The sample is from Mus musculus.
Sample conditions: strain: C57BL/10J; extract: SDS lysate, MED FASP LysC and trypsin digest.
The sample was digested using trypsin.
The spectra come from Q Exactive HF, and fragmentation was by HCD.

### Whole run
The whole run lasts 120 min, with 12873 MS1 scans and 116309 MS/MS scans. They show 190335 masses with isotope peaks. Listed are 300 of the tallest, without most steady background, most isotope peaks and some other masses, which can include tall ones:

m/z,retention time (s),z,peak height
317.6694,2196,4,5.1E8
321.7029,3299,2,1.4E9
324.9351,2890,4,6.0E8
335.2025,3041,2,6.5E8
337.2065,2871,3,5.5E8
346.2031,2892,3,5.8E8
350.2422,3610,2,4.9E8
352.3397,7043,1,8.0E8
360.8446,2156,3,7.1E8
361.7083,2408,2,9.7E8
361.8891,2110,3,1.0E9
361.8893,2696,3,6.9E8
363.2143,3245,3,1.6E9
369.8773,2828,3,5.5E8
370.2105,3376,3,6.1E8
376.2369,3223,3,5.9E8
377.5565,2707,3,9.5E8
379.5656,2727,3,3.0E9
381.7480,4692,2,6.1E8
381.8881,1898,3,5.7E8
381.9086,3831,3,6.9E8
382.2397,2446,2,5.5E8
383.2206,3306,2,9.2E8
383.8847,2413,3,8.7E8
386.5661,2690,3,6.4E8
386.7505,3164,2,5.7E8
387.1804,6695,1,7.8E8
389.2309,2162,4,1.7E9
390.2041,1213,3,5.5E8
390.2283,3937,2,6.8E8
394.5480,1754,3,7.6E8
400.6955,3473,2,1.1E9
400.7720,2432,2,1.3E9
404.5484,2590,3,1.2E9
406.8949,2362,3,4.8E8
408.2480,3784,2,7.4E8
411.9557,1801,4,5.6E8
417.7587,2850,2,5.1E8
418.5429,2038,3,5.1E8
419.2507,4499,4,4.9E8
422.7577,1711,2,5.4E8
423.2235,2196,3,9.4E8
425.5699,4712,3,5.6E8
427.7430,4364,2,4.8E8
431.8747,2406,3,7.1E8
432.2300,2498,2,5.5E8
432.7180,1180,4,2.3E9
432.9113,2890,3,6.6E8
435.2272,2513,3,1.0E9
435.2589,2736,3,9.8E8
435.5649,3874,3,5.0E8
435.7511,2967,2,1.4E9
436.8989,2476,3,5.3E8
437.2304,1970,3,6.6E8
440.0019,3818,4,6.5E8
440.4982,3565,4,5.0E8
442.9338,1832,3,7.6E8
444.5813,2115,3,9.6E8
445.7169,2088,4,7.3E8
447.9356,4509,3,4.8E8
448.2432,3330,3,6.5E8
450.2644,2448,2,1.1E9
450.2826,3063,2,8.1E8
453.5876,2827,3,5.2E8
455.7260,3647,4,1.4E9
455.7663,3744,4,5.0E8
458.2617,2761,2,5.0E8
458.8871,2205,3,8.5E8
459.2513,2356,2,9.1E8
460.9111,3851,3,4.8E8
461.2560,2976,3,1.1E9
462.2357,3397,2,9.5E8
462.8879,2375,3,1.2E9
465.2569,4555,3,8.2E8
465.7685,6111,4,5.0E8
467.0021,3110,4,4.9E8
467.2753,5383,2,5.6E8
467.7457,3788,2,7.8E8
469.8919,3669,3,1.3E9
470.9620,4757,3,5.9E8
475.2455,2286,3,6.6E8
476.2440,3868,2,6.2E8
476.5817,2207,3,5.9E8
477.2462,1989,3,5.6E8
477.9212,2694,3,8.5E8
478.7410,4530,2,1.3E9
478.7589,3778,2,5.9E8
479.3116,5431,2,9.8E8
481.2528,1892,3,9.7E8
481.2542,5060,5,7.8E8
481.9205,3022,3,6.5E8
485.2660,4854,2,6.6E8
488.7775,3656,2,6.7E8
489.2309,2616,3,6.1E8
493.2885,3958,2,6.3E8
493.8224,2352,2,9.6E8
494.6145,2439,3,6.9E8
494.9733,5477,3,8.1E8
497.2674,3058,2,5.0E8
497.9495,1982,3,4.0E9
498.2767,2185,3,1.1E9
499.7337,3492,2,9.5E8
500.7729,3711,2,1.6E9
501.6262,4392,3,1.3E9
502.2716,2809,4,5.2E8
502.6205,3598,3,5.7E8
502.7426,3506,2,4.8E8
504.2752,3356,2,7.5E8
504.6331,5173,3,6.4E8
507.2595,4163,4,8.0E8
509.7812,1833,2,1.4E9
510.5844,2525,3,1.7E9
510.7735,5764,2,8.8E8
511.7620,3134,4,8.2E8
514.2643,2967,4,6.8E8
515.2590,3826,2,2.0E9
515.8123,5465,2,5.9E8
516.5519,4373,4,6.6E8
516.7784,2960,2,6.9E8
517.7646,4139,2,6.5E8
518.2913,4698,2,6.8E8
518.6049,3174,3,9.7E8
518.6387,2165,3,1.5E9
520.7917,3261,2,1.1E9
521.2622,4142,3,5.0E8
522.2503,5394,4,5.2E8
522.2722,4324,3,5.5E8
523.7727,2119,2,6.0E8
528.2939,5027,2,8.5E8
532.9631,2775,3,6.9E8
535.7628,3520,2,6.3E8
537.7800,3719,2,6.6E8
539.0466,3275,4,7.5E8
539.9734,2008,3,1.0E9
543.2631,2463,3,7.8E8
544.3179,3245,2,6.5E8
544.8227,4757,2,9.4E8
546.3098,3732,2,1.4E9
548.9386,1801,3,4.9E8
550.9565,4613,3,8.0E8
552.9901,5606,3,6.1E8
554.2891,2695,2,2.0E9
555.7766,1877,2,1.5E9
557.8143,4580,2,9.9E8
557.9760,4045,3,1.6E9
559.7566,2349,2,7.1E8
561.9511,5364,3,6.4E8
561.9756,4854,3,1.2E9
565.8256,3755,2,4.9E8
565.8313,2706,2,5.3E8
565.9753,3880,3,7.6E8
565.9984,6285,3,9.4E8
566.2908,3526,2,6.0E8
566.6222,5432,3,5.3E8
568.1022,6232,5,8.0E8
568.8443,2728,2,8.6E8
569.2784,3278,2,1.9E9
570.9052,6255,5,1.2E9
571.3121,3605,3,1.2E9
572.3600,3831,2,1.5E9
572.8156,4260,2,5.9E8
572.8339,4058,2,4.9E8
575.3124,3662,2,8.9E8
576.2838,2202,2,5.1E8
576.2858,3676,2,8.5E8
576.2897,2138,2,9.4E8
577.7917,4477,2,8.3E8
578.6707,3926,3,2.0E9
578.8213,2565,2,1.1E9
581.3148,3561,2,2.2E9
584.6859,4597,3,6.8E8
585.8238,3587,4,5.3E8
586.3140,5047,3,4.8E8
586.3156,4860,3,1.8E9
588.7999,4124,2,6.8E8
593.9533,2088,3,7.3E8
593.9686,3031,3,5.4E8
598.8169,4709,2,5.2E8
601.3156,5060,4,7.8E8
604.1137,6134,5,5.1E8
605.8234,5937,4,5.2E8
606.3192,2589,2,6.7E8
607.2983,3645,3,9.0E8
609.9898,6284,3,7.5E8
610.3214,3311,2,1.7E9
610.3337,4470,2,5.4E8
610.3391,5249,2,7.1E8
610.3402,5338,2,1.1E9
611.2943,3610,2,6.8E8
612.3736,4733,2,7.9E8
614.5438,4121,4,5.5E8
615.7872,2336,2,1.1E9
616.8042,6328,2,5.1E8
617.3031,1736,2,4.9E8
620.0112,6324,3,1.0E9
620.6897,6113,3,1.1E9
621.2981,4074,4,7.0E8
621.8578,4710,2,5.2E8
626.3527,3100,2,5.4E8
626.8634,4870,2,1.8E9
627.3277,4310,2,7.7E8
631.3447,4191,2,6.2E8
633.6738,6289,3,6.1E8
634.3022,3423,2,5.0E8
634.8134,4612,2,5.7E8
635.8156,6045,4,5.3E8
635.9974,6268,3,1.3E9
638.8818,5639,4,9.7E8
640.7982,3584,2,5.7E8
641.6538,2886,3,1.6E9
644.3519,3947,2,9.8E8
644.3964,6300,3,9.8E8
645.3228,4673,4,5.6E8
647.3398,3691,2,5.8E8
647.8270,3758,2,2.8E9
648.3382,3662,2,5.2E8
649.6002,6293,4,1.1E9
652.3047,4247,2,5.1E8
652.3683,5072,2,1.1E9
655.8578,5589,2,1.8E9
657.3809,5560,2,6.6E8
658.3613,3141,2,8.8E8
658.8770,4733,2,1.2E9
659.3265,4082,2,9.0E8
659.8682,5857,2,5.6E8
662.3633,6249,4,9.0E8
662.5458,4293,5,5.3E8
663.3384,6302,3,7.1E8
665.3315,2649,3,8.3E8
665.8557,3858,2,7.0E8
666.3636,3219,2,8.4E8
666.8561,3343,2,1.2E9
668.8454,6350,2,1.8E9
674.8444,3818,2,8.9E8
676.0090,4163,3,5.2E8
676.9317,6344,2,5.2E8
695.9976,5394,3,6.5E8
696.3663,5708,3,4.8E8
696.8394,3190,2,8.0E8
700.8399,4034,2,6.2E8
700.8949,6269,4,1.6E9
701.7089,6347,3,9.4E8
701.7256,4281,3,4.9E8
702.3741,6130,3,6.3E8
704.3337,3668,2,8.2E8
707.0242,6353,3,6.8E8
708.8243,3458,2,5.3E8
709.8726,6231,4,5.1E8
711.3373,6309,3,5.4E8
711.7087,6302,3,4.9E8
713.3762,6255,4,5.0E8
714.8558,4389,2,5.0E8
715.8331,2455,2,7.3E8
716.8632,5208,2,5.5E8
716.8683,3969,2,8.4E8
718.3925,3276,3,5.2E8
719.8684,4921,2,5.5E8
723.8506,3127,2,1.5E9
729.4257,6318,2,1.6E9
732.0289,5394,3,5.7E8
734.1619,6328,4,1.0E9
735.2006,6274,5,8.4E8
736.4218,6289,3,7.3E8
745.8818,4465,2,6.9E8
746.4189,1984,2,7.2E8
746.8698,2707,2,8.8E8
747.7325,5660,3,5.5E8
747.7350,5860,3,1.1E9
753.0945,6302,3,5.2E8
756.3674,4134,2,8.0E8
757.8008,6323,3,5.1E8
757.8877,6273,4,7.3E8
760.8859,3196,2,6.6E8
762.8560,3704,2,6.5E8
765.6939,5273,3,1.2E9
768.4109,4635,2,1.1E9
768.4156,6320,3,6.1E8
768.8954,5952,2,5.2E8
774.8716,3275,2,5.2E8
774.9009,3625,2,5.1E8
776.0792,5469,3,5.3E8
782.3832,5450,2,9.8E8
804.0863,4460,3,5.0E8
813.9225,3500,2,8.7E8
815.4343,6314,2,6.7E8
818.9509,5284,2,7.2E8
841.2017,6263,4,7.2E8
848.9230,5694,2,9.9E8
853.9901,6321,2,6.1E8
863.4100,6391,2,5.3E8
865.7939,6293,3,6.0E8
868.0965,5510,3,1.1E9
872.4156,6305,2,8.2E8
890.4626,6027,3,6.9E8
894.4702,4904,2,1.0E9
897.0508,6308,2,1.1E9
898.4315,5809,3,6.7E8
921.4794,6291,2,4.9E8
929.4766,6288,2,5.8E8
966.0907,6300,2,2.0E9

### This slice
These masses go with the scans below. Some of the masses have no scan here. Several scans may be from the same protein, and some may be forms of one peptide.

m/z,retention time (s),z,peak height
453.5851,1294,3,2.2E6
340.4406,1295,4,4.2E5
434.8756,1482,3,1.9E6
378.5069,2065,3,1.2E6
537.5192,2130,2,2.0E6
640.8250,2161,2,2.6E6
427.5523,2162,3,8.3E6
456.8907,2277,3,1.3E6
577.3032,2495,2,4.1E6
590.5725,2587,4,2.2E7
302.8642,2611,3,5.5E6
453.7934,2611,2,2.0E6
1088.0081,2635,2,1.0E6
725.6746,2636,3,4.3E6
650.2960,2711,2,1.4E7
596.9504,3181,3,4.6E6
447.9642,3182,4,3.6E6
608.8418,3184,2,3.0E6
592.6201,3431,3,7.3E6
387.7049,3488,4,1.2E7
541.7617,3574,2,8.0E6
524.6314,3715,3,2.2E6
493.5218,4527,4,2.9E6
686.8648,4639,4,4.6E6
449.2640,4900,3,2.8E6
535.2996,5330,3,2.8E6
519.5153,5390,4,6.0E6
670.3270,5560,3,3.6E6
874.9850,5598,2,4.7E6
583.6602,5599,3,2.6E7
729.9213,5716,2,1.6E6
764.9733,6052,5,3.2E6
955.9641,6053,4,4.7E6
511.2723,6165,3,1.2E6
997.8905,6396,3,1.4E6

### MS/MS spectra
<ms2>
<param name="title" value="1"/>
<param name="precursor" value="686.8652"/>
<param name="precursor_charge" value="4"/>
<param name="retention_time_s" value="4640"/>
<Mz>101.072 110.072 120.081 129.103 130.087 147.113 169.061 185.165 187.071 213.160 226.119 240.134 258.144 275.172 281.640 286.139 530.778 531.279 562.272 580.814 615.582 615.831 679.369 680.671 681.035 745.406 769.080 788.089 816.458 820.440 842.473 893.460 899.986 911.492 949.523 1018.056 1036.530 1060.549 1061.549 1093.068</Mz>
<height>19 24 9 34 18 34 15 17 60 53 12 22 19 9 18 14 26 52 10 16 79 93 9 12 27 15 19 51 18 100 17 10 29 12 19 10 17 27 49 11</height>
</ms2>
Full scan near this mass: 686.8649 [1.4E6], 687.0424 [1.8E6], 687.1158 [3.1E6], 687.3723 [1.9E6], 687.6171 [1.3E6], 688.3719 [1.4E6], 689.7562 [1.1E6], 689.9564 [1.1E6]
Peptide call: EGVPGAAGAHVDGELLRLQAENTALQK (90%)
Protein: GRIP1-associated protein 1 (Gripap1, Q8VD04)
Fragment matches: 820.440 y24^3; 615.831 y24^4 13C; 615.582 y24^4; 187.071 b2; 788.089 y23^3; 129.103 y1-18; 147.113 y1; 899.986 y16^2; 110.072 immonium H; 258.144 a3; 101.072 immonium Q; 949.523 y17^2; 769.080 y22^3; 130.087 y1-17; 842.473 y15^2; 745.406 y21^3; 169.061 b2-18; 286.139 b3; 226.119 internal PGA; 1018.056 y18^2; 275.172 y2

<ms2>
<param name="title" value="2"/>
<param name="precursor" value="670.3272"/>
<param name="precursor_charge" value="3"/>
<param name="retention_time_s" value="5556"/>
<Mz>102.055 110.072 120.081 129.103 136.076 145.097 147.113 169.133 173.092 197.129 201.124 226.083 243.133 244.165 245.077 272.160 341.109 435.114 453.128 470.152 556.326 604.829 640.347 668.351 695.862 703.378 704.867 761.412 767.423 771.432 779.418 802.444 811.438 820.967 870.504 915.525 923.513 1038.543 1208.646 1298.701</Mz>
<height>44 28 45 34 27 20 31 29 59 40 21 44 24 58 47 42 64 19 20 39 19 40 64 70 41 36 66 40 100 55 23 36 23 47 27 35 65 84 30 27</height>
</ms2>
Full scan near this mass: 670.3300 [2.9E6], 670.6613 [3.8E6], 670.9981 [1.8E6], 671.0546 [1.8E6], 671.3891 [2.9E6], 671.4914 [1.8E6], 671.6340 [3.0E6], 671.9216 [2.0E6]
Peptide call: ENDEIEAGIDGVVSMRFK (99%)
Protein: Oxaloacetate tautomerase FAHD1, mitochondrial (Fahd1, Q8R0F8)
Fragment matches: 767.423 y6; 1038.543 y9; 668.351 y5; 704.867 y13^2; 923.513 y8; 640.347 y12^2; 341.109 b3-18; 245.077 internal DE; 120.081 immonium F; 226.083 b2-18; 102.055 a1; 695.862 y13-18^2; 761.412 y14^2; 604.829 y11^2; 470.152 b4-18; 129.103 y1-18; 147.113 y1; 1208.646 y11; 243.133 internal EI

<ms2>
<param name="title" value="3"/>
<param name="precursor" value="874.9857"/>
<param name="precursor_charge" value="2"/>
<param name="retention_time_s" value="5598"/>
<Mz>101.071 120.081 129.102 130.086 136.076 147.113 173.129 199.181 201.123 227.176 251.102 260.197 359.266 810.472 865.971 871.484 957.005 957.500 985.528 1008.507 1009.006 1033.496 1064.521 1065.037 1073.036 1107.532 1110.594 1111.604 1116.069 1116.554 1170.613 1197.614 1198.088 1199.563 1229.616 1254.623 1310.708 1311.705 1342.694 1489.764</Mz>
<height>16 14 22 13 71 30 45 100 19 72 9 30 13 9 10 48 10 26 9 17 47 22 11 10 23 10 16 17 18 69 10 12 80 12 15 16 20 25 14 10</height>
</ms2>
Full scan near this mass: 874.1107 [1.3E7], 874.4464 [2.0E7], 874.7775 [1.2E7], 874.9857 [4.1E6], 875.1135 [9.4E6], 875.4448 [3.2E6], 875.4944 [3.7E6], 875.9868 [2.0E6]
Peptide call: EMRSTVLSEPVLFLK (90%)
Protein: Oxaloacetate tautomerase FAHD1, mitochondrial (Fahd1, Q8R0F8)
Fragment matches: 147.113 y1; 260.197 y2; 1033.496 b9; 129.102 y1-18; 1229.616 b11; 1342.694 b12; 120.081 immonium F; 130.086 y1-17; 865.971 parent-18^2; 1489.764 b13; 810.472 y14^2

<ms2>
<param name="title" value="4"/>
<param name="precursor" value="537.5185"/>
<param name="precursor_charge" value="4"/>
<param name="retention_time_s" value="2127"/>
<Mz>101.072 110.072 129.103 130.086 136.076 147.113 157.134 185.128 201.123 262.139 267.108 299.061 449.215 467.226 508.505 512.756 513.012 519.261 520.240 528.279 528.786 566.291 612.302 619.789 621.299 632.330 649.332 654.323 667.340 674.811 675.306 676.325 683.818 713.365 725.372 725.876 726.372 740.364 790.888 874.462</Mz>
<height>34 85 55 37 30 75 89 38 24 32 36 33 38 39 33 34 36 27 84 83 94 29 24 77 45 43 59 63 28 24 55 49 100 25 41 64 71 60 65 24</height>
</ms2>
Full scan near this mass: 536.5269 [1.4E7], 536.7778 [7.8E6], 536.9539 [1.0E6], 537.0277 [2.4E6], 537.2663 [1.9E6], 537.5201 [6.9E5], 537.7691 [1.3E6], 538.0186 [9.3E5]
Peptide call: HEVTVTLQCAGNRRSEMSK isolated at M+1 (90%)
Protein: Sulfite oxidase, mitochondrial (Suox, Q8R086)
Fragment matches: 683.818 y12^2; 110.072 immonium H; 619.789 y11^2; 147.113 y1; 790.888 y14^2; 740.364 y13^2; 649.332 b6-18; 129.103 y1-18; 675.306 y12-17^2; 467.226 b4; 449.215 b4-18; 130.086 y1-17; 267.108 b2; 101.072 immonium Q; 566.291 b5; 667.340 b6; 201.123 internal VT; 674.811 y12-18^2

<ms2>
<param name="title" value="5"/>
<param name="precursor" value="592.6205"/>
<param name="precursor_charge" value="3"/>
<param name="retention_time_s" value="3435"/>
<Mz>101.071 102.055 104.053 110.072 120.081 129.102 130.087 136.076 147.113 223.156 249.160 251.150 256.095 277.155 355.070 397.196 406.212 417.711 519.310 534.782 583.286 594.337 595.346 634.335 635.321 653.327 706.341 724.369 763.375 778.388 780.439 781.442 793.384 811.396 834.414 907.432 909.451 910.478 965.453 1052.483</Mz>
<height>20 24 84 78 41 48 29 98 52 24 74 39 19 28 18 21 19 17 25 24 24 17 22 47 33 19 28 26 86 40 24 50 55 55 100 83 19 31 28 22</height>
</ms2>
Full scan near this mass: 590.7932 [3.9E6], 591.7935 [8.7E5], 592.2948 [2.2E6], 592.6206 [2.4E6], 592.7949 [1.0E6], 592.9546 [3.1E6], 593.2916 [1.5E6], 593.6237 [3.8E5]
Peptide call: HLEVSSASMAEDLCRK (99%)
Protein: GRIP1-associated protein 1 (Gripap1, Q8VD04)
Fragment matches: 834.414 y7; 763.375 y6; 104.053 immonium M; 110.072 immonium H; 811.396 b8; 793.384 b8-18; 147.113 y1; 129.102 y1-18; 634.335 y5; 251.150 b2; 635.321 b6-18; 130.087 y1-17; 965.453 y8; 724.369 b7; 519.310 y4; 223.156 a2; 102.055 immonium E; 1052.483 y9; 397.196 b8-18^2; 653.327 b6; 417.711 y7^2

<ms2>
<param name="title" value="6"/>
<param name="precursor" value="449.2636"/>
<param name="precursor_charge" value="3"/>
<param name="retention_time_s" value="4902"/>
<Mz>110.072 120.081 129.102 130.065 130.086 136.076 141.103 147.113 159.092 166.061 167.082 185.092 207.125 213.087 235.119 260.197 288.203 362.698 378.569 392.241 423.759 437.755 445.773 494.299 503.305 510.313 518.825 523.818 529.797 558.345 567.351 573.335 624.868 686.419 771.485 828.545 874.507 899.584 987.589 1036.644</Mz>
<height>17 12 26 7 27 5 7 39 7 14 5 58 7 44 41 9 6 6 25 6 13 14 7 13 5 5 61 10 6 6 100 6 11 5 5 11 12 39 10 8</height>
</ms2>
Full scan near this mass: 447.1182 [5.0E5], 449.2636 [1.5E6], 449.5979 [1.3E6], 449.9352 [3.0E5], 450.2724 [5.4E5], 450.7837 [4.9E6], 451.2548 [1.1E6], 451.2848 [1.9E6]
Peptide call: PDPHALRLWLK (99%)
Protein: Oxaloacetate tautomerase FAHD1, mitochondrial (Fahd1, Q8R0F8)
Fragment matches: 567.351 y9^2; 518.825 y8^2; 185.092 a2; 213.087 b2; 235.119 internal PH; 147.113 y1; 899.584 y7; 130.086 y1-17; 129.102 y1-18; 378.569 y9^3; 110.072 immonium H; 624.868 y10^2; 828.545 y6; 260.197 y2; 1036.644 y8; 159.092 immonium W; 207.125 internal PH-28; 510.313 y8-17^2

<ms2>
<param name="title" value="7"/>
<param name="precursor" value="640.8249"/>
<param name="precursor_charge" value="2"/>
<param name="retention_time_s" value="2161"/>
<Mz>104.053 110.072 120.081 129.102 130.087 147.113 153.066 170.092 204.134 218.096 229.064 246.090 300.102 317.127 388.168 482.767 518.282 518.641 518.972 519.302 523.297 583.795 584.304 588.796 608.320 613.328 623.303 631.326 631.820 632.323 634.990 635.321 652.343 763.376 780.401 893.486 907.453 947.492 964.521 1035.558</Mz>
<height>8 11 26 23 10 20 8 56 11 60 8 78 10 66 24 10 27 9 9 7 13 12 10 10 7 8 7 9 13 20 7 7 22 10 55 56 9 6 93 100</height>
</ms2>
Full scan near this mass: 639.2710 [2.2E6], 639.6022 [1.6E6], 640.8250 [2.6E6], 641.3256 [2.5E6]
Peptide call: NMAALQERYGK (99%)
Protein: GRIP1-associated protein 1 (Gripap1, Q8VD04)
Fragment matches: 1035.558 y9; 964.521 y8; 246.090 b2; 317.127 b3; 218.096 a2; 893.486 y7; 780.401 y6; 518.282 y9^2; 388.168 b4; 129.102 y1-18; 652.343 y5; 147.113 y1; 632.323 parent-18^2 13C; 631.820 parent-18^2; 523.297 y4; 204.134 y2; 300.102 b3-17; 130.087 y1-17; 482.767 y8^2; 763.376 y6-17; 104.053 immonium M; 229.064 b2-17; 635.321 y5-17; 947.492 y8-17

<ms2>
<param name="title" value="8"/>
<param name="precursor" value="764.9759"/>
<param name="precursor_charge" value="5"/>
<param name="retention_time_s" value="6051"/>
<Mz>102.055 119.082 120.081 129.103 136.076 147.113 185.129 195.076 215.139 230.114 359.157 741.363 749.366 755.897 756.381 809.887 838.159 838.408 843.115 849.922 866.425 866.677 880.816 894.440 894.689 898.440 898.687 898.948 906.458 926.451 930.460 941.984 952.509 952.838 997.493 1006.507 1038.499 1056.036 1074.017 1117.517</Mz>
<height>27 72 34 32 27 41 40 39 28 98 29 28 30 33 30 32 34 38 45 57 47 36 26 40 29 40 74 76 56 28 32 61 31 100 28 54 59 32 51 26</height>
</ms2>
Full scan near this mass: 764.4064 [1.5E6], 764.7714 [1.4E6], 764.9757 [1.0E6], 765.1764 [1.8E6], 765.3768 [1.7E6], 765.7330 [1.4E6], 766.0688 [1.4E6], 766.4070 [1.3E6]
Peptide call: TQELNMLREQTSELASELQHRQAEYEELMGQK isolated at M+1 (85%); or other (15%)
Protein: GRIP1-associated protein 1 (Gripap1, Q8VD04)
Fragment matches: 230.114 b2; 1038.499 y17^2; 1074.017 y18^2; 147.113 y1; 930.460 y15^2; 129.103 y1-18; 809.887 y13^2; 359.157 b3; 741.363 y12^2; 997.493 y25^3; 136.076 immonium Y; 102.055 immonium E

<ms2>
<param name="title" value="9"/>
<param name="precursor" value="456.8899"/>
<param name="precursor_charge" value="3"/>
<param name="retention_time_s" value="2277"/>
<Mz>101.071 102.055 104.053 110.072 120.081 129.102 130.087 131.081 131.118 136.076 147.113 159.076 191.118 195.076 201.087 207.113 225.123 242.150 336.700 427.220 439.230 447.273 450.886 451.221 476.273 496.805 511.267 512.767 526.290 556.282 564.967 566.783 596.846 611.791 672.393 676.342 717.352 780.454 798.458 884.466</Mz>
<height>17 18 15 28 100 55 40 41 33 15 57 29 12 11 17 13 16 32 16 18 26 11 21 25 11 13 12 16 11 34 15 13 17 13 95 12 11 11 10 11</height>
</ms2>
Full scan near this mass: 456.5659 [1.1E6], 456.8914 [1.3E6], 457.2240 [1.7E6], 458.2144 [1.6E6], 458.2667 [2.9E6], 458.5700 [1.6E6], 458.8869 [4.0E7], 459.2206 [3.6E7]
Peptide call: QESFCRLQTEK (90%)
Protein: GRIP1-associated protein 1 (Gripap1, Q8VD04)
Fragment matches: 120.081 immonium F; 147.113 y1; 129.102 y1-18; 130.087 y1-17; 556.282 y9^2; 439.230 y7^2; 451.221 parent-18^3 13C; 450.886 parent-18^3; 102.055 immonium E; 101.071 a1; 512.767 y8^2

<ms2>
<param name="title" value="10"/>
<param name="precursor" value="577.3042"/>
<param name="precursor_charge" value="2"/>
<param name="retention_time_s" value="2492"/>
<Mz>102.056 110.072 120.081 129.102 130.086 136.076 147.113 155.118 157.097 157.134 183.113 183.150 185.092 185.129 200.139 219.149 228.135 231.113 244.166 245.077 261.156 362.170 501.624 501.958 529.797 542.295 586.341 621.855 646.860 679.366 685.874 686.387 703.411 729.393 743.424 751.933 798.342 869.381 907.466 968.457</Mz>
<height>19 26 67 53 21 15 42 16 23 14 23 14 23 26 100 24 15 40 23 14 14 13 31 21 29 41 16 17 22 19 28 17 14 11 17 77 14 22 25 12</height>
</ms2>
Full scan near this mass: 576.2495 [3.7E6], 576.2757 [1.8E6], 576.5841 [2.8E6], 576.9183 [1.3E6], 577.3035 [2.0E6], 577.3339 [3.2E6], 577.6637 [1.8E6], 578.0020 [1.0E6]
Peptide call: FVDLHPGGPSK (90%)
Protein: Sulfite oxidase, mitochondrial (Suox, Q8R086)
Fragment matches: 120.081 immonium F; 129.102 y1-18; 147.113 y1; 542.295 y6; 110.072 immonium H; 907.466 y9; 219.149 a2; 130.086 y1-17; 362.170 b3

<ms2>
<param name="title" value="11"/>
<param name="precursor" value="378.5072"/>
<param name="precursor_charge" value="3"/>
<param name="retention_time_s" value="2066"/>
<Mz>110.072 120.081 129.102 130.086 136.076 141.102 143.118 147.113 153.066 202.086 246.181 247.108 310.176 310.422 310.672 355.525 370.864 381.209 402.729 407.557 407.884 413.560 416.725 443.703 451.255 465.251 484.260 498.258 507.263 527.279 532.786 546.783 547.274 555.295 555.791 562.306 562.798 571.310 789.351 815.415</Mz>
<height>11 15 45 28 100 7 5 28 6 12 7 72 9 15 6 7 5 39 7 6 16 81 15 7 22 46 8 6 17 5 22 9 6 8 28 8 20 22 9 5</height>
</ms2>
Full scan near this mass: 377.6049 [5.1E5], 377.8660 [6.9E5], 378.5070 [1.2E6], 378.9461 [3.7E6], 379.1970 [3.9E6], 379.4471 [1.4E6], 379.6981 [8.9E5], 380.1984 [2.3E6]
Peptide call: QNFEDLHCK (60%); or other (40%)
Protein: Rab GTPase-activating protein 1 (Rabgap1, A2AWA9), if the peptide is right
Fragment matches: 129.102 y1-18; 130.086 y1-17; 147.113 y1; 120.081 immonium F; 110.072 immonium H

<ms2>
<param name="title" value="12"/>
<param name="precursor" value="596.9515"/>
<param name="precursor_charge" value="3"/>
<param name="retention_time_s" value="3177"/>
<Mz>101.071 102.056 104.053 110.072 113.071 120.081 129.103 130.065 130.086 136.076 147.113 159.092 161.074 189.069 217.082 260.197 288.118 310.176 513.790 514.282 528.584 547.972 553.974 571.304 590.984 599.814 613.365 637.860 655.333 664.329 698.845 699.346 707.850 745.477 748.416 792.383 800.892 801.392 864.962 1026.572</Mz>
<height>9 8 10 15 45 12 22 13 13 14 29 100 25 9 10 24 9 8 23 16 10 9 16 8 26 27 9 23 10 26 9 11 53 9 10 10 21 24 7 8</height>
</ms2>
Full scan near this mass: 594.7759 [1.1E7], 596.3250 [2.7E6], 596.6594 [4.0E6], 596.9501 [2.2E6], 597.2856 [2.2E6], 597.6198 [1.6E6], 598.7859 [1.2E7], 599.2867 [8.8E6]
Peptide call: GMWSEGN[Deamidated]GSHTIRDLK (98%)
Protein: Staphylococcal nuclease domain-containing protein 1 (Snd1, Q78PY7)
Fragment matches: 159.092 immonium W; 707.850 y13^2; 147.113 y1; 599.814 y11^2; 664.329 y12^2; 161.074 a2; 260.197 y2; 801.392 y14^2 13C; 513.790 y9^2; 129.103 y1-18; 800.892 y14^2; 110.072 immonium H; 130.086 y1-17; 699.346 y13-18^2 13C; 792.383 y14-17^2; 655.333 y12-18^2; 217.082 internal SE; 104.053 immonium M; 189.069 b2; 698.845 y13-18^2; 1026.572 y9; 571.304 y10^2; 102.056 immonium E

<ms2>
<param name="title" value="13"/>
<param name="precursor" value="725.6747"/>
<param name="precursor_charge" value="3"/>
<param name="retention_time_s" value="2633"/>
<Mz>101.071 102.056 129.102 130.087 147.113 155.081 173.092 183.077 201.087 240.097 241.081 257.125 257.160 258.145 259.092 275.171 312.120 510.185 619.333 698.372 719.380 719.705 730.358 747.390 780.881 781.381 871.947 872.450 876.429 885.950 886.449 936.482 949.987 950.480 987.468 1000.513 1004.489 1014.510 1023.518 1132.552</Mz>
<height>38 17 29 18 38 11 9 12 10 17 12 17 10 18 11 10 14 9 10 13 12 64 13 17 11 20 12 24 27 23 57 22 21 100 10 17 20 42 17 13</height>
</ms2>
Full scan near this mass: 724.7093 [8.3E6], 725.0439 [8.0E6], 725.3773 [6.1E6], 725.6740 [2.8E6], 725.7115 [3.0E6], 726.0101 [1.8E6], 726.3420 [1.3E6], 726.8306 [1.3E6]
Peptide call: EAEESLQQQQQEQEETLK (90%)
Protein: GRIP1-associated protein 1 (Gripap1, Q8VD04)
Fragment matches: 101.071 immonium Q; 147.113 y1; 129.102 y1-18; 876.429 y7; 1004.489 y8; 130.087 y1-17; 102.056 a1; 747.390 y6; 312.120 b3-18; 1132.552 y9; 730.358 y6-17; 183.077 b2-18; 619.333 y5; 987.468 y8-17; 201.087 b2; 173.092 a2

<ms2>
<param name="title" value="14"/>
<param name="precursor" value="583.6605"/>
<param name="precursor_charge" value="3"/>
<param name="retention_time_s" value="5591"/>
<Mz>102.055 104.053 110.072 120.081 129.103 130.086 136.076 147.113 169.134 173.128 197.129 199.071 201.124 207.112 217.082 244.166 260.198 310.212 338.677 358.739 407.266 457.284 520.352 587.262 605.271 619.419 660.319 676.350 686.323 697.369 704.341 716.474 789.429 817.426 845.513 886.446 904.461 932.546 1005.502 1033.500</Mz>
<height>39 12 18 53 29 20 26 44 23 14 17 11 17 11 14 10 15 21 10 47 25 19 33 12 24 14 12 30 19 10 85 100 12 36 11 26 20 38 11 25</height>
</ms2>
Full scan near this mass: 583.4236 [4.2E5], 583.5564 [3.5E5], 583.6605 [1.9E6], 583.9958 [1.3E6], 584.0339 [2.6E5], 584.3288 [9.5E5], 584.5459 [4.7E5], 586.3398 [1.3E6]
The same neutral mass as scan 3, at another charge and at about the same time. Recurring here: that scan's b9, y1 and y2.
Peptide call: EMRSTVLSEPVLFLK (99%)
Protein: Oxaloacetate tautomerase FAHD1, mitochondrial (Fahd1, Q8R0F8)
Fragment matches: 716.474 y6; 704.341 b6; 120.081 immonium F; 358.739 y6^2; 147.113 y1; 102.055 a1; 932.546 y8; 817.426 b7; 520.352 y4; 676.350 a6; 129.103 y1-18; 886.446 b8-18; 1033.500 b9; 407.266 y3; 605.271 b5; 169.134 internal PV-28; 310.212 y5^2; 130.086 y1-17; 904.461 b8; 457.284 internal PVLF; 686.323 b6-18; 197.129 internal PV; 201.124 internal TV; 260.198 y2; 217.082 internal SE; 619.419 y5; 173.128 internal TV-28; 789.429 a7; 104.053 immonium M; 587.262 b5-18; 1005.502 a9; 845.513 y7; 199.071 internal SE-18

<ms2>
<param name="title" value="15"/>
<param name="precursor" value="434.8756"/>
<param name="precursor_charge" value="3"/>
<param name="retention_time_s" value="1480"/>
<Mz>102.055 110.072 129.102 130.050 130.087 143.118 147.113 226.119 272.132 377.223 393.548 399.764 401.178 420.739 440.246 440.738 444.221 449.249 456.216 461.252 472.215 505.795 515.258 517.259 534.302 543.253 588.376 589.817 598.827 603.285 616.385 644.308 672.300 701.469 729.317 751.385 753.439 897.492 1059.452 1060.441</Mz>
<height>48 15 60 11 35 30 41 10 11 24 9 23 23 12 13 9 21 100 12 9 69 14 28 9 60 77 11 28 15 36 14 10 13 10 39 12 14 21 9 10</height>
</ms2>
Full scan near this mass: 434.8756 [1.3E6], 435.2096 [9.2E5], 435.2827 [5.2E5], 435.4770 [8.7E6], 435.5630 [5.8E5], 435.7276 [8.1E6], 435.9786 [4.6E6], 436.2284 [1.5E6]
Peptide call: PGDENLREMNK (85%); or other (15%)
Protein: GRIP1-associated protein 1 (Gripap1, Q8VD04)
Fragment matches: 129.102 y1-18; 102.055 immonium E; 147.113 y1; 603.285 y10^2; 130.087 y1-17; 444.221 y7-17^2; 456.216 b8^2; 517.259 y8^2

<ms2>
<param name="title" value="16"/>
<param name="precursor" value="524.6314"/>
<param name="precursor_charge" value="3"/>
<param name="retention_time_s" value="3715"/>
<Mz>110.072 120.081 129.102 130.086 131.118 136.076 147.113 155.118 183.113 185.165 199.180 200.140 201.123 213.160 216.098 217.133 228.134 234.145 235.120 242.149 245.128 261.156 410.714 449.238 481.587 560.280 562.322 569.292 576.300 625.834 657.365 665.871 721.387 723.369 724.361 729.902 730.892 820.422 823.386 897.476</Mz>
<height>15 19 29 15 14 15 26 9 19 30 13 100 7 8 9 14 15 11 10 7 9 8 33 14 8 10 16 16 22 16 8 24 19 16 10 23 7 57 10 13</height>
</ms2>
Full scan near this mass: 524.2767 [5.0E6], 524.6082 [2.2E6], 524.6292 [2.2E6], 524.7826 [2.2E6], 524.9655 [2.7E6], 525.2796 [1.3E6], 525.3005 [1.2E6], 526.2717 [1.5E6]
Peptide call: LQERLQEILTNSK (99%)
Protein: GRIP1-associated protein 1 (Gripap1, Q8VD04)
Fragment matches: 129.102 y1-18; 147.113 y1; 665.871 y11^2; 729.902 y12^2; 721.387 y12-17^2; 562.322 y5; 130.086 y1-17; 449.238 y4; 897.476 b7; 234.145 y2; 657.365 y11-17^2; 242.149 b2

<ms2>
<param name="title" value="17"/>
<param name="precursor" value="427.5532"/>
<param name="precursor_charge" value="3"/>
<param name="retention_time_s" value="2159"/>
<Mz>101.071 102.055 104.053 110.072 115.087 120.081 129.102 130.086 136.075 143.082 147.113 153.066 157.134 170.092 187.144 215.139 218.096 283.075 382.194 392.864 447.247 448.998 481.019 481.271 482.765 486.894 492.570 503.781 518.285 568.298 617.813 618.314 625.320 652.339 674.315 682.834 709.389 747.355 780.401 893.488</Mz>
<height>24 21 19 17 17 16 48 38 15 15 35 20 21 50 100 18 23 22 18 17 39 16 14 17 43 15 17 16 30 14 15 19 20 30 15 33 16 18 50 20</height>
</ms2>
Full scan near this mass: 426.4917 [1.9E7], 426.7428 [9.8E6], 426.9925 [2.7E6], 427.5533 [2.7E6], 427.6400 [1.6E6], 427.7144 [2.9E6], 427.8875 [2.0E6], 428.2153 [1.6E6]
The same neutral mass as scan 7, in a different charge state and at about the same time. The peaks in common include that scan's y1, y5, y6, y7, y8^2 and y9^2.
Peptide call: NMAALQERYGK (99%)
Protein: GRIP1-associated protein 1 (Gripap1, Q8VD04)
Fragment matches: 780.401 y6; 129.102 y1-18; 482.765 y8^2; 447.247 y7^2; 130.086 y1-17; 147.113 y1; 518.285 y9^2; 652.339 y5; 101.071 immonium Q; 218.096 a2; 102.055 immonium E; 893.488 y7; 104.053 immonium M; 382.194 y6-17^2; 136.075 immonium Y

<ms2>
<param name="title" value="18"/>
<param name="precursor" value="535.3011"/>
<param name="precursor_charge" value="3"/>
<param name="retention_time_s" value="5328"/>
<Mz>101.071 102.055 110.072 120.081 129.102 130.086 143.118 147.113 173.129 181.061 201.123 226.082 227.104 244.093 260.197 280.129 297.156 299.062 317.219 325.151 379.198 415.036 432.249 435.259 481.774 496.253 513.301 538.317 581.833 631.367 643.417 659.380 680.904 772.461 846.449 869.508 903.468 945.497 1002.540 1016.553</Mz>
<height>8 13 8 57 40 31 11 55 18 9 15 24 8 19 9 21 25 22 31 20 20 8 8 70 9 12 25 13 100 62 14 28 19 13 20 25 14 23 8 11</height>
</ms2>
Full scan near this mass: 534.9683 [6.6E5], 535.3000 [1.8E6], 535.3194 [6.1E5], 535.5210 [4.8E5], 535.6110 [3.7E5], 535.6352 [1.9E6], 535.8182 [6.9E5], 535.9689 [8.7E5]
Peptide call: ENVVSLFRQVDGLK (99%)
Protein: Tetratricopeptide repeat protein 39B (Ttc39b, Q8BYY4)
Fragment matches: 581.833 y10^2; 631.367 y11^2; 120.081 immonium F; 147.113 y1; 129.102 y1-18; 130.086 y1-17; 317.219 y3; 513.301 y5-18; 226.082 b2-18; 325.151 b3-18; 244.093 b2; 680.904 y12^2; 173.129 internal SL-28; 201.123 internal SL; 538.317 y9^2; 102.055 a1; 481.774 y8^2; 260.197 y2; 101.071 immonium Q; 432.249 y4

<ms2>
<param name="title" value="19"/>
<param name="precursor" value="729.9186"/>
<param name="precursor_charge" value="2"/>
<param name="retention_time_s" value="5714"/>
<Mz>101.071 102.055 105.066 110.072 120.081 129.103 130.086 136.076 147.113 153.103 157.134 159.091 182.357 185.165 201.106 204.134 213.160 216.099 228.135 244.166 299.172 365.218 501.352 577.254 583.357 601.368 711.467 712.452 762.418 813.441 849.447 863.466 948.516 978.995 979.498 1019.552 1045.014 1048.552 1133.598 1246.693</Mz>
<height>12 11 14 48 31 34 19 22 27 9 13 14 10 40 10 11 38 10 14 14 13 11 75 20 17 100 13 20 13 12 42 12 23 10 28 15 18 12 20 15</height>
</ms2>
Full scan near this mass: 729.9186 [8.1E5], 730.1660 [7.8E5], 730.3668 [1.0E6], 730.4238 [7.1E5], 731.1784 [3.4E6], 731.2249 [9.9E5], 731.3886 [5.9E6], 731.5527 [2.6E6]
Peptide call: VILNAVSGFLSNPK (99%)
Protein: Torsin-1A (Tor1a, Q9ER39)
Fragment matches: 849.447 y8; 185.165 a2; 213.160 b2; 129.103 y1-18; 120.081 immonium F; 147.113 y1; 948.516 y9; 1133.598 y11; 130.086 y1-17; 1019.552 y10; 244.166 y2; 762.418 y7; 299.172 internal LNA

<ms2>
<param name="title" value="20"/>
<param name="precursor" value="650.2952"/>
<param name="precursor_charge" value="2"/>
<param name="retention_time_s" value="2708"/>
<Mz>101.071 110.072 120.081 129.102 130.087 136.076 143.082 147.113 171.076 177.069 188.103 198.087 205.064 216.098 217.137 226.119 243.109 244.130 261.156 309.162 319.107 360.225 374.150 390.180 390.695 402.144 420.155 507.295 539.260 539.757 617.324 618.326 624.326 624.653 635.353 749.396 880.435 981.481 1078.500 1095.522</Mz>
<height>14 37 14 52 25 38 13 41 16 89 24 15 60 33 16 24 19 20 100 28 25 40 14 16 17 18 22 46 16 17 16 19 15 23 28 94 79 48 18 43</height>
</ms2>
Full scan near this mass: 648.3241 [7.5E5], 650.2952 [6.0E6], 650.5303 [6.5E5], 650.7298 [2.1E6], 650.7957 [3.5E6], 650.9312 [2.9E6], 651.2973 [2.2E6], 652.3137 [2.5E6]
Peptide call: TCNTMNQFVNK (99%)
Protein: COP9 signalosome complex subunit 6 (Cops6, O88545)
Fragment matches: 261.156 y2; 749.396 y6; 177.069 a2; 880.435 y7; 205.064 b2; 129.102 y1-18; 981.481 y8; 507.295 y4; 1095.522 y9; 147.113 y1; 360.225 y3; 216.098 internal NT; 635.353 y5; 319.107 b3; 130.087 y1-17; 188.103 internal NT-28; 420.155 b4; 244.130 y2-17; 618.326 y5-17; 243.109 internal NQ; 1078.500 y9-17; 402.144 b4-18; 539.757 y9-17^2; 390.180 internal NQF; 539.260 y9-18^2; 198.087 internal NT-18; 101.071 immonium Q; 374.150 internal MNQ; 120.081 immonium F

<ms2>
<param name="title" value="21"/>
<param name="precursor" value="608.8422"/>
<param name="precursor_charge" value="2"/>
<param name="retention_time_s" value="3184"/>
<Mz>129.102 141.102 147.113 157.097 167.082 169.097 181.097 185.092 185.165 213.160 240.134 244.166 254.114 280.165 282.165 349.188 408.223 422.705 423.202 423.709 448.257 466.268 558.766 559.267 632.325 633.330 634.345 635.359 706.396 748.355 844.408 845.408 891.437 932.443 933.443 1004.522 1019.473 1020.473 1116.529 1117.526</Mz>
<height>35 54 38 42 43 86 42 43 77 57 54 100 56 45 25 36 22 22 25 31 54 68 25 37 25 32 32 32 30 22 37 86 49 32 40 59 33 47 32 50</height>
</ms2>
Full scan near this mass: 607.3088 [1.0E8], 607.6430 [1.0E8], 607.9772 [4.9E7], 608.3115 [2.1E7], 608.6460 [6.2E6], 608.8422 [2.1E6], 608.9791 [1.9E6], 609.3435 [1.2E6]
Peptide call: IVICVQQTANK (90%)
Protein: Rab GTPase-activating protein 1 (Rabgap1, A2AWA9)
Fragment matches: 185.165 a2; 1004.522 y9; 213.160 b2; 891.437 y8; 147.113 y1; 129.102 y1-18

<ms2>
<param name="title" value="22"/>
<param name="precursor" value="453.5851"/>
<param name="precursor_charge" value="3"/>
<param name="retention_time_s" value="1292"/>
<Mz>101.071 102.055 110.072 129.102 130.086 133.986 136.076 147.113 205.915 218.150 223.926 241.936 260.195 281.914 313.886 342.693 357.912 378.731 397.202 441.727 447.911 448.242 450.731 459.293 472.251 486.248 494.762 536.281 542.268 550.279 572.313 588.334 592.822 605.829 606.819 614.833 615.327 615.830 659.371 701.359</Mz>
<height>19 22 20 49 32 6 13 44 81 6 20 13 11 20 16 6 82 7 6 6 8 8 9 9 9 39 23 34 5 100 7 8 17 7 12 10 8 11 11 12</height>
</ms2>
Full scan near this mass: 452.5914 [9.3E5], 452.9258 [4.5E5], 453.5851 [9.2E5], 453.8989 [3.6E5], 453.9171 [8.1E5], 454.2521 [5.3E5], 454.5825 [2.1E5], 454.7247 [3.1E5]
Peptide call: RRLEEESAQLK (99%)
Protein: Rab GTPase-activating protein 1 (Rabgap1, A2AWA9)
Fragment matches: 550.279 b9^2; 129.102 y1-18; 147.113 y1; 486.248 b8^2; 130.086 y1-17; 102.055 immonium E; 101.071 immonium Q; 592.822 y10-18^2; 606.819 b10^2; 260.195 y2; 459.293 y4; 450.731 b7^2; 448.242 parent-17^3 13C; 447.911 parent-17^3; 441.727 b7-18^2; 342.693 b5^2

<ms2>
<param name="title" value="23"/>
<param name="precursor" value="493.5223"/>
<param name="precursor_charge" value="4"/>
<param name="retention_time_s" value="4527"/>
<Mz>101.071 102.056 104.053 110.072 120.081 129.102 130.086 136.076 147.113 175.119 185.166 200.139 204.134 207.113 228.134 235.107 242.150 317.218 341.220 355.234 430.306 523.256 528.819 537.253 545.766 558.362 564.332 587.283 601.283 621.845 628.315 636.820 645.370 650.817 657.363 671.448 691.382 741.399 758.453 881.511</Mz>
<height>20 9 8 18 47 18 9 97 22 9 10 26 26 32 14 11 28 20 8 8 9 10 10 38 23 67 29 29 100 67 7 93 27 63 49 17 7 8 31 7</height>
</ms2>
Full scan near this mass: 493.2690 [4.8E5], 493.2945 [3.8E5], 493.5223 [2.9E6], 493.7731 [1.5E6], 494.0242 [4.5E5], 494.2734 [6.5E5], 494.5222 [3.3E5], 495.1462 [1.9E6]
Peptide call: MRSQEGRPMQVIGALIGK (90%)
Protein: COP9 signalosome complex subunit 6 (Cops6, O88545)
Fragment matches: 601.283 b10^2; 558.362 y6; 650.817 b11^2; 537.253 b9^2; 242.150 internal IGA; 204.134 y2; 147.113 y1; 317.218 y3; 101.071 immonium Q; 129.102 y1-18; 671.448 y7; 130.086 y1-17; 102.056 immonium E; 430.306 y4; 341.220 internal QVI; 355.234 internal IGAL; 104.053 immonium M

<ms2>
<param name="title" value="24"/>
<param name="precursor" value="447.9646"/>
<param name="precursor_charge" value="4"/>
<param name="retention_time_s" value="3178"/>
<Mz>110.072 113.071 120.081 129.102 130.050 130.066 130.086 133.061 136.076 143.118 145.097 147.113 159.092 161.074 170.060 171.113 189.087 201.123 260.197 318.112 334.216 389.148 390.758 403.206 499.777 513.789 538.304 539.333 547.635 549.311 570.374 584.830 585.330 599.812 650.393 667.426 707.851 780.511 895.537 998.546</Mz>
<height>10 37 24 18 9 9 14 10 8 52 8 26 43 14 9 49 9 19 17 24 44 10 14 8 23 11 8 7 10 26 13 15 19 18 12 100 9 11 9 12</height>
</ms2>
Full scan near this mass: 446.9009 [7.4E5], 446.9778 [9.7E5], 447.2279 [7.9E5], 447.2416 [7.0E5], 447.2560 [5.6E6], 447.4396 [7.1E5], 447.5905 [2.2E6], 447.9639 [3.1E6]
The same neutral mass as scan 12, in a different charge state and at about the same time. Recurring here: scan 12's y1, y2, y9^2, y11^2 and y13^2.
Peptide call: GMWSEGN[Deamidated]GSHTIRDLK (85%); or other (15%)
Protein: Staphylococcal nuclease domain-containing protein 1 (Snd1, Q78PY7)
Fragment matches: 159.092 immonium W; 147.113 y1; 599.812 y11^2; 129.102 y1-18; 260.197 y2; 161.074 a2; 130.086 y1-17; 513.789 y9^2; 110.072 immonium H; 707.851 y13^2

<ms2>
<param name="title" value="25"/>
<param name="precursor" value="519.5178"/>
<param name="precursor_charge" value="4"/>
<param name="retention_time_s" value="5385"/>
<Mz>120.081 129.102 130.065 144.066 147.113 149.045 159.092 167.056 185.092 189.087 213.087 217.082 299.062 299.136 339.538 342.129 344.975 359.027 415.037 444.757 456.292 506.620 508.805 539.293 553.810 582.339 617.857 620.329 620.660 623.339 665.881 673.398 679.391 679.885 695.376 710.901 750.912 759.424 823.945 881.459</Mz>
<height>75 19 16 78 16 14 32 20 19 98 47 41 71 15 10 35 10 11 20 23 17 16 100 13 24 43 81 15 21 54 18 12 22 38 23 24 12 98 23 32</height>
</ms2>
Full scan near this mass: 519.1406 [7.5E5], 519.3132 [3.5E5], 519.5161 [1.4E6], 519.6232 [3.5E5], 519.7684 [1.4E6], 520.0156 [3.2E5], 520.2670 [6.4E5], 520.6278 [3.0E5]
Peptide call: DTPDEPWAFPAREFLRK (99%)
Protein: Staphylococcal nuclease domain-containing protein 1 (Snd1, Q78PY7)
Fragment matches: 508.805 y8^2; 189.087 a2; 759.424 y12^2; 617.857 y10^2; 120.081 immonium F; 213.087 internal PD; 582.339 y9^2; 217.082 b2; 342.129 internal PDE; 881.459 y14^2; 159.092 immonium W; 710.901 y11^2; 823.945 y13^2; 620.660 y15^3 13C; 129.102 y1-18; 185.092 internal PD-28; 506.620 y12^3; 147.113 y1; 620.329 y15^3; 750.912 y12-17^2; 339.538 y8^3

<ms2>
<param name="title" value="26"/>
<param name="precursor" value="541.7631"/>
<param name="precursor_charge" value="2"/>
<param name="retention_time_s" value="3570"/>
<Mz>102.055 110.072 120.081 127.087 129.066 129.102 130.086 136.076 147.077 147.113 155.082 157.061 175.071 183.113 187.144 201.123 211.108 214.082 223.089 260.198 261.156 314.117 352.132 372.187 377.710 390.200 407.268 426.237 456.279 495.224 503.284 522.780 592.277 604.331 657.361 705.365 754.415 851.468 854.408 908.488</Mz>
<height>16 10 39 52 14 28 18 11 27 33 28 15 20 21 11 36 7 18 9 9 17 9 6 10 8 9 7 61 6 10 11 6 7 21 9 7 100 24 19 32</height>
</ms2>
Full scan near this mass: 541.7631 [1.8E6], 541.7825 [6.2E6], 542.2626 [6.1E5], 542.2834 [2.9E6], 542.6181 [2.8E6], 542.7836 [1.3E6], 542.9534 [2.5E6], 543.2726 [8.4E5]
Peptide call: EVCFTIENK (99%)
Protein: Staphylococcal nuclease domain-containing protein 1 (Snd1, Q78PY7)
Fragment matches: 120.081 immonium F; 201.123 a2; 147.113 y1; 129.102 y1-18; 604.331 y5; 854.408 y7; 130.086 y1-17; 261.156 y2; 102.055 a1; 503.284 y4; 372.187 y3-18; 314.117 b3-18; 390.200 y3; 211.108 b2-18; 352.132 internal CFT

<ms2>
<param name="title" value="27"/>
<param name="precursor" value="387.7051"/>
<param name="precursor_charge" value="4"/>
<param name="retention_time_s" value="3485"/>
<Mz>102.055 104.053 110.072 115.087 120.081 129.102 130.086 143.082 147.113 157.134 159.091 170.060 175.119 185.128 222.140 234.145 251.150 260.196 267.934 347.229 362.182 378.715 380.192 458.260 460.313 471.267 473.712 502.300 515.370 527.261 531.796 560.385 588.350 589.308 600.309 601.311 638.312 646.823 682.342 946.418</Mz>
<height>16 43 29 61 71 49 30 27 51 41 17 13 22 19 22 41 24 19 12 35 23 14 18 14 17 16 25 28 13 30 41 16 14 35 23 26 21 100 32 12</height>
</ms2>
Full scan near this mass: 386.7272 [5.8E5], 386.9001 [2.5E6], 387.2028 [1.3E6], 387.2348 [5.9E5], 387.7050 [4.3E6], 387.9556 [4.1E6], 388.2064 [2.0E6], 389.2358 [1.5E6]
Peptide call: no confident match

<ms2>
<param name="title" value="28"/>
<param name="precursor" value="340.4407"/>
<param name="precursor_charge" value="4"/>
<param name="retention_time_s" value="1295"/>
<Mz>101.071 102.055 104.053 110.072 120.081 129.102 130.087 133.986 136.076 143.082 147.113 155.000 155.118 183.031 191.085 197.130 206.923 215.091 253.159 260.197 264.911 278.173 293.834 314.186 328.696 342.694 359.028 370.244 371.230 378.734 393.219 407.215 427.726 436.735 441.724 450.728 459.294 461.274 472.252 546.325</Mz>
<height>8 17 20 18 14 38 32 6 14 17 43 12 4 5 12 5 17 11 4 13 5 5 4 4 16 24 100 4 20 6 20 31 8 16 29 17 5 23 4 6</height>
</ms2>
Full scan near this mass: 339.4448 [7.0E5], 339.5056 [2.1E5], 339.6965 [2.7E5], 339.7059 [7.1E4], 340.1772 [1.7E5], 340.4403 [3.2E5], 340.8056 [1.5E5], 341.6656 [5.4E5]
The same neutral mass as scan 22, in a different charge state and at about the same time. Recurring here: that scan's b5^2, b7^2, y1, y2 and y4.
Peptide call: RRLEEESAQLK (99%)
Protein: Rab GTPase-activating protein 1 (Rabgap1, A2AWA9)
Fragment matches: 147.113 y1; 129.102 y1-18; 130.087 y1-17; 407.215 b6^2; 441.724 b7-18^2; 342.694 b5^2; 371.230 y3-17; 450.728 b7^2; 102.055 immonium E; 260.197 y2; 101.071 immonium Q; 546.325 y5; 459.294 y4; 278.173 b4^2; 370.244 y3-18

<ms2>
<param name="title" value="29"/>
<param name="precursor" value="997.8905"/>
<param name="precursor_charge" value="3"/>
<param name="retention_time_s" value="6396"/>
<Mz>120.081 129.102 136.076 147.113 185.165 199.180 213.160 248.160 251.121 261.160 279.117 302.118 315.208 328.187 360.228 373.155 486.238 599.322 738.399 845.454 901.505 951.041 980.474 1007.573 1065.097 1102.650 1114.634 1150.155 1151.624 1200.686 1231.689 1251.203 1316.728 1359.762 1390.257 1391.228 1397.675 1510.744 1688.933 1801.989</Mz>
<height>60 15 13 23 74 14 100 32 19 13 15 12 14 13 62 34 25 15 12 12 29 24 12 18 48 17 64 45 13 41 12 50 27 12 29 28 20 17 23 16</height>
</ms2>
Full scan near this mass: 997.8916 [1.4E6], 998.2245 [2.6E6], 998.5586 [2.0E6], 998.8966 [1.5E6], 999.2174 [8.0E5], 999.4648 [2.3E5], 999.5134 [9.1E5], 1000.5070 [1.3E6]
Peptide call: VLFMTTAVDLVITEVQEPVRFLLETK (99%)
Protein: Rab GTPase-activating protein 1 (Rabgap1, A2AWA9)
Fragment matches: 213.160 b2; 185.165 a2; 1114.634 y19^2; 360.228 b3; 120.081 immonium F; 1251.203 y22^2; 1065.097 y18^2; 1150.155 y20^2; 1200.686 y21^2; 248.160 y2; 901.505 y15^2; 1390.257 y24^2; 1316.728 y23^2; 951.041 y16^2; 1688.933 y14; 147.113 y1; 251.121 internal FM-28; 1007.573 y17^2; 1102.650 y9; 1801.989 y15; 129.102 y1-18; 279.117 internal FM; 261.160 internal LF; 328.187 internal VDL; 1359.762 y11; 1231.689 y10; 845.454 b8-18

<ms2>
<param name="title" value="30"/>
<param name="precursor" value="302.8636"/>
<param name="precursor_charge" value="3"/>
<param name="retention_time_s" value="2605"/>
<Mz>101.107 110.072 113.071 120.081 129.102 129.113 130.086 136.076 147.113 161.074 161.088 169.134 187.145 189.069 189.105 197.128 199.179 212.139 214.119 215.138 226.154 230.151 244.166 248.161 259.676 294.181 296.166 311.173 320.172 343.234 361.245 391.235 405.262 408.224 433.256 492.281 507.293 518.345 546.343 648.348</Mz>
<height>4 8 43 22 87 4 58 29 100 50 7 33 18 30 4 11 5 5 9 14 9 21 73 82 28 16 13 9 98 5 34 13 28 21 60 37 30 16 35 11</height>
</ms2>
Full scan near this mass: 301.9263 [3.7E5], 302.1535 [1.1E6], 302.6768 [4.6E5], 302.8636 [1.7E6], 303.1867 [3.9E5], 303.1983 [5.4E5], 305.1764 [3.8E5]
Peptide call: YRILITK (99%)
Protein: Rab GTPase-activating protein 1 (Rabgap1, A2AWA9) (or a close relative)
Fragment matches: 147.113 y1; 320.172 b2; 129.102 y1-18; 248.161 y2; 433.256 b3; 130.086 y1-17; 546.343 b4; 361.245 y3; 136.076 immonium Y; 405.262 a3; 230.151 y2-18; 187.145 internal IT-28; 518.345 a4; 215.138 internal IT; 197.128 internal IT-18; 343.234 y3-18; 101.107 immonium K; 129.113 immonium R

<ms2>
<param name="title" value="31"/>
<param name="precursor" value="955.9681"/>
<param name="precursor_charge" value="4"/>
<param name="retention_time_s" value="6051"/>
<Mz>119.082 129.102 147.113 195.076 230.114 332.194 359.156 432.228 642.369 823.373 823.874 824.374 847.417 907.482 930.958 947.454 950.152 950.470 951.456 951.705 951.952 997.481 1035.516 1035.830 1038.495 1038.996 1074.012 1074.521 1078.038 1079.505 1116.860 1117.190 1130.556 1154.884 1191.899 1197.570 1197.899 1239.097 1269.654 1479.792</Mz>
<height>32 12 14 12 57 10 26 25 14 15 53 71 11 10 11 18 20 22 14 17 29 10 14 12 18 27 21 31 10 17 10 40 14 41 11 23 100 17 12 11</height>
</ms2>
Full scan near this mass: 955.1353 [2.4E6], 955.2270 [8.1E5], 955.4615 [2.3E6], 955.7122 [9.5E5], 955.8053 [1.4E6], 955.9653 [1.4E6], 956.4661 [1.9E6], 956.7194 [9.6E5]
Peptide call: TQELNMLREQTSELASELQHRQAEYEELMGQK isolated at M+1 (85%); or other (15%)
Protein: GRIP1-associated protein 1 (Gripap1, Q8VD04)
Fragment matches: 1197.899 y30^3 13C; 230.114 b2; 1117.190 y28^3 13C; 1074.521 y18^2 13C; 951.952 parent-17^4 13C2; 1038.996 y17^2 13C; 359.156 b3; 1197.570 y30^3; 1074.012 y18^2; 1038.495 y17^2; 951.705 parent-17^4 13C; 1130.556 y19^2; 147.113 y1; 951.456 parent-17^4; 129.102 y1-18; 1116.860 y28^3; 332.194 y3

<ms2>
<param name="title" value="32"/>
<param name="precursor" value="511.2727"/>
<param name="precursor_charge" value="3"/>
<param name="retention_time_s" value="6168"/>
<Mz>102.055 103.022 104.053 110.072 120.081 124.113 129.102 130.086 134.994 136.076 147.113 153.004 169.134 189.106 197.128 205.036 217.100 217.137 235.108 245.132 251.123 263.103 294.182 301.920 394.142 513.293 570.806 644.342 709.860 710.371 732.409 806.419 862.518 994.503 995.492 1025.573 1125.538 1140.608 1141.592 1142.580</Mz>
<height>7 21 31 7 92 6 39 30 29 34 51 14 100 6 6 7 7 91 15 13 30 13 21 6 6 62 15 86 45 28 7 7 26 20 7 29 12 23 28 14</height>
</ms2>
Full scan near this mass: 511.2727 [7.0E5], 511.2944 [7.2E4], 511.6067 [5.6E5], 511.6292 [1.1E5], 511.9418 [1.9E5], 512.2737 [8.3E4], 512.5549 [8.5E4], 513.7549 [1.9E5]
Peptide call: IMFDYGLRELFK (99%)
Protein: Rab GTPase-activating protein 1 (Rabgap1, A2AWA9)
Fragment matches: 120.081 immonium F; 217.137 a2; 644.342 y10^2; 513.293 y8^2; 147.113 y1; 709.860 y11^2; 129.102 y1-18; 136.076 immonium Y; 104.053 immonium M; 130.086 y1-17; 1025.573 y8; 862.518 y7; 1140.608 y9; 294.182 y2; 570.806 y9^2; 235.108 internal FD-28; 245.132 b2; 263.103 internal FD; 1125.538 b9; 102.055 immonium E; 394.142 internal MFD

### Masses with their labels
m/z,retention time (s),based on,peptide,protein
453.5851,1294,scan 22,RRLEEESAQLK,Rabgap1
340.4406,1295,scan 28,RRLEEESAQLK,Rabgap1
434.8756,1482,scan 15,PGDENLREMNK,Gripap1
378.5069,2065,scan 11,QNFEDLHCK (uncertain),"Rabgap1, if the peptide is right"
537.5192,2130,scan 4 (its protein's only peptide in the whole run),HEVTVTLQCAGNRRSEMSK isolated at M+1,Suox (rests on one peptide)
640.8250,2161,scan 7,NMAALQERYGK,Gripap1
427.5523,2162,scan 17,NMAALQERYGK,Gripap1
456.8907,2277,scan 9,QESFCRLQTEK,Gripap1
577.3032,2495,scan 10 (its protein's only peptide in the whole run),FVDLHPGGPSK,Suox (rests on one peptide)
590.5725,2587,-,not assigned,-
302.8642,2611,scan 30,YRILITK,Rabgap1 (or a close relative)
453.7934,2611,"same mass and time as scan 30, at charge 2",YRILITK,Rabgap1 (or a close relative)
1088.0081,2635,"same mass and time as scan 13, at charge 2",EAEESLQQQQQEQEETLK,Gripap1
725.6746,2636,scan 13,EAEESLQQQQQEQEETLK,Gripap1
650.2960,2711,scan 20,TCNTMNQFVNK,Cops6
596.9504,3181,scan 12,GMWSEGN[Deamidated]GSHTIRDLK,Snd1
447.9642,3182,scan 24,GMWSEGN[Deamidated]GSHTIRDLK,Snd1
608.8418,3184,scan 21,IVICVQQTANK,Rabgap1
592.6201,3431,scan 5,HLEVSSASMAEDLCRK,Gripap1
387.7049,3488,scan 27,not assigned,-
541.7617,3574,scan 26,EVCFTIENK,Snd1
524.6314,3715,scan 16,LQERLQEILTNSK,Gripap1
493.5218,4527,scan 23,MRSQEGRPMQVIGALIGK,Cops6
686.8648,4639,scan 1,EGVPGAAGAHVDGELLRLQAENTALQK,Gripap1
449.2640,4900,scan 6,PDPHALRLWLK,Fahd1
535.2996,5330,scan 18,ENVVSLFRQVDGLK,Ttc39b
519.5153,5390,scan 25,DTPDEPWAFPAREFLRK,Snd1
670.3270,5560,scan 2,ENDEIEAGIDGVVSMRFK,Fahd1
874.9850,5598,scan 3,EMRSTVLSEPVLFLK,Fahd1
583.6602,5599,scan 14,EMRSTVLSEPVLFLK,Fahd1
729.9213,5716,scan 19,VILNAVSGFLSNPK,Tor1a
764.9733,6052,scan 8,TQELNMLREQTSELASELQHRQAEYEELMGQK isolated at M+1,Gripap1
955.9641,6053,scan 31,TQELNMLREQTSELASELQHRQAEYEELMGQK isolated at M+1,Gripap1
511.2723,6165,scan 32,IMFDYGLRELFK,Rabgap1
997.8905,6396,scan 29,VLFMTTAVDLVITEVQEPVRFLLETK,Rabgap1

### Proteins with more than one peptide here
- Scans 1, 5, 7, 8, 9, 13, 15, 16, 17 and 31: 8 peptides of GRIP1-associated protein 1 (Gripap1, Q8VD04). These scans cover residues 119-156, 235-245, 318-349, 496-513, 593-605, 696-711 and 748-758 of its 806 residues.
- Scans 2, 3, 6 and 14: 3 peptides of Oxaloacetate tautomerase FAHD1, mitochondrial (Fahd1, Q8R0F8). These scans cover residues 30-44, 138-148 and 198-215 of its 221 residues.
- Scans 4 and 10: 2 peptides of Sulfite oxidase, mitochondrial (Suox, Q8R086). These scans cover residues 115-125 and 257-275 of its 546 residues.
- Scans 12, 24, 25 and 26: 3 peptides of Staphylococcal nuclease domain-containing protein 1 (Snd1, Q78PY7). These scans cover residues 72-88, 94-102 and 162-177 of its 910 residues.
- Scans 20 and 23: 2 peptides of COP9 signalosome complex subunit 6 (Cops6, O88545). These scans cover residues 55-72 and 295-305 of its 324 residues.
- Scans 21, 22, 28, 29, 30 and 32: 5 peptides of Rab GTPase-activating protein 1 (Rabgap1, A2AWA9). These scans cover residues 324-334, 399-424, 587-593, 669-680 and 898-908 of its 1064 residues. 1 of the peptides could also come from a close relative. Scan 11 may belong here too.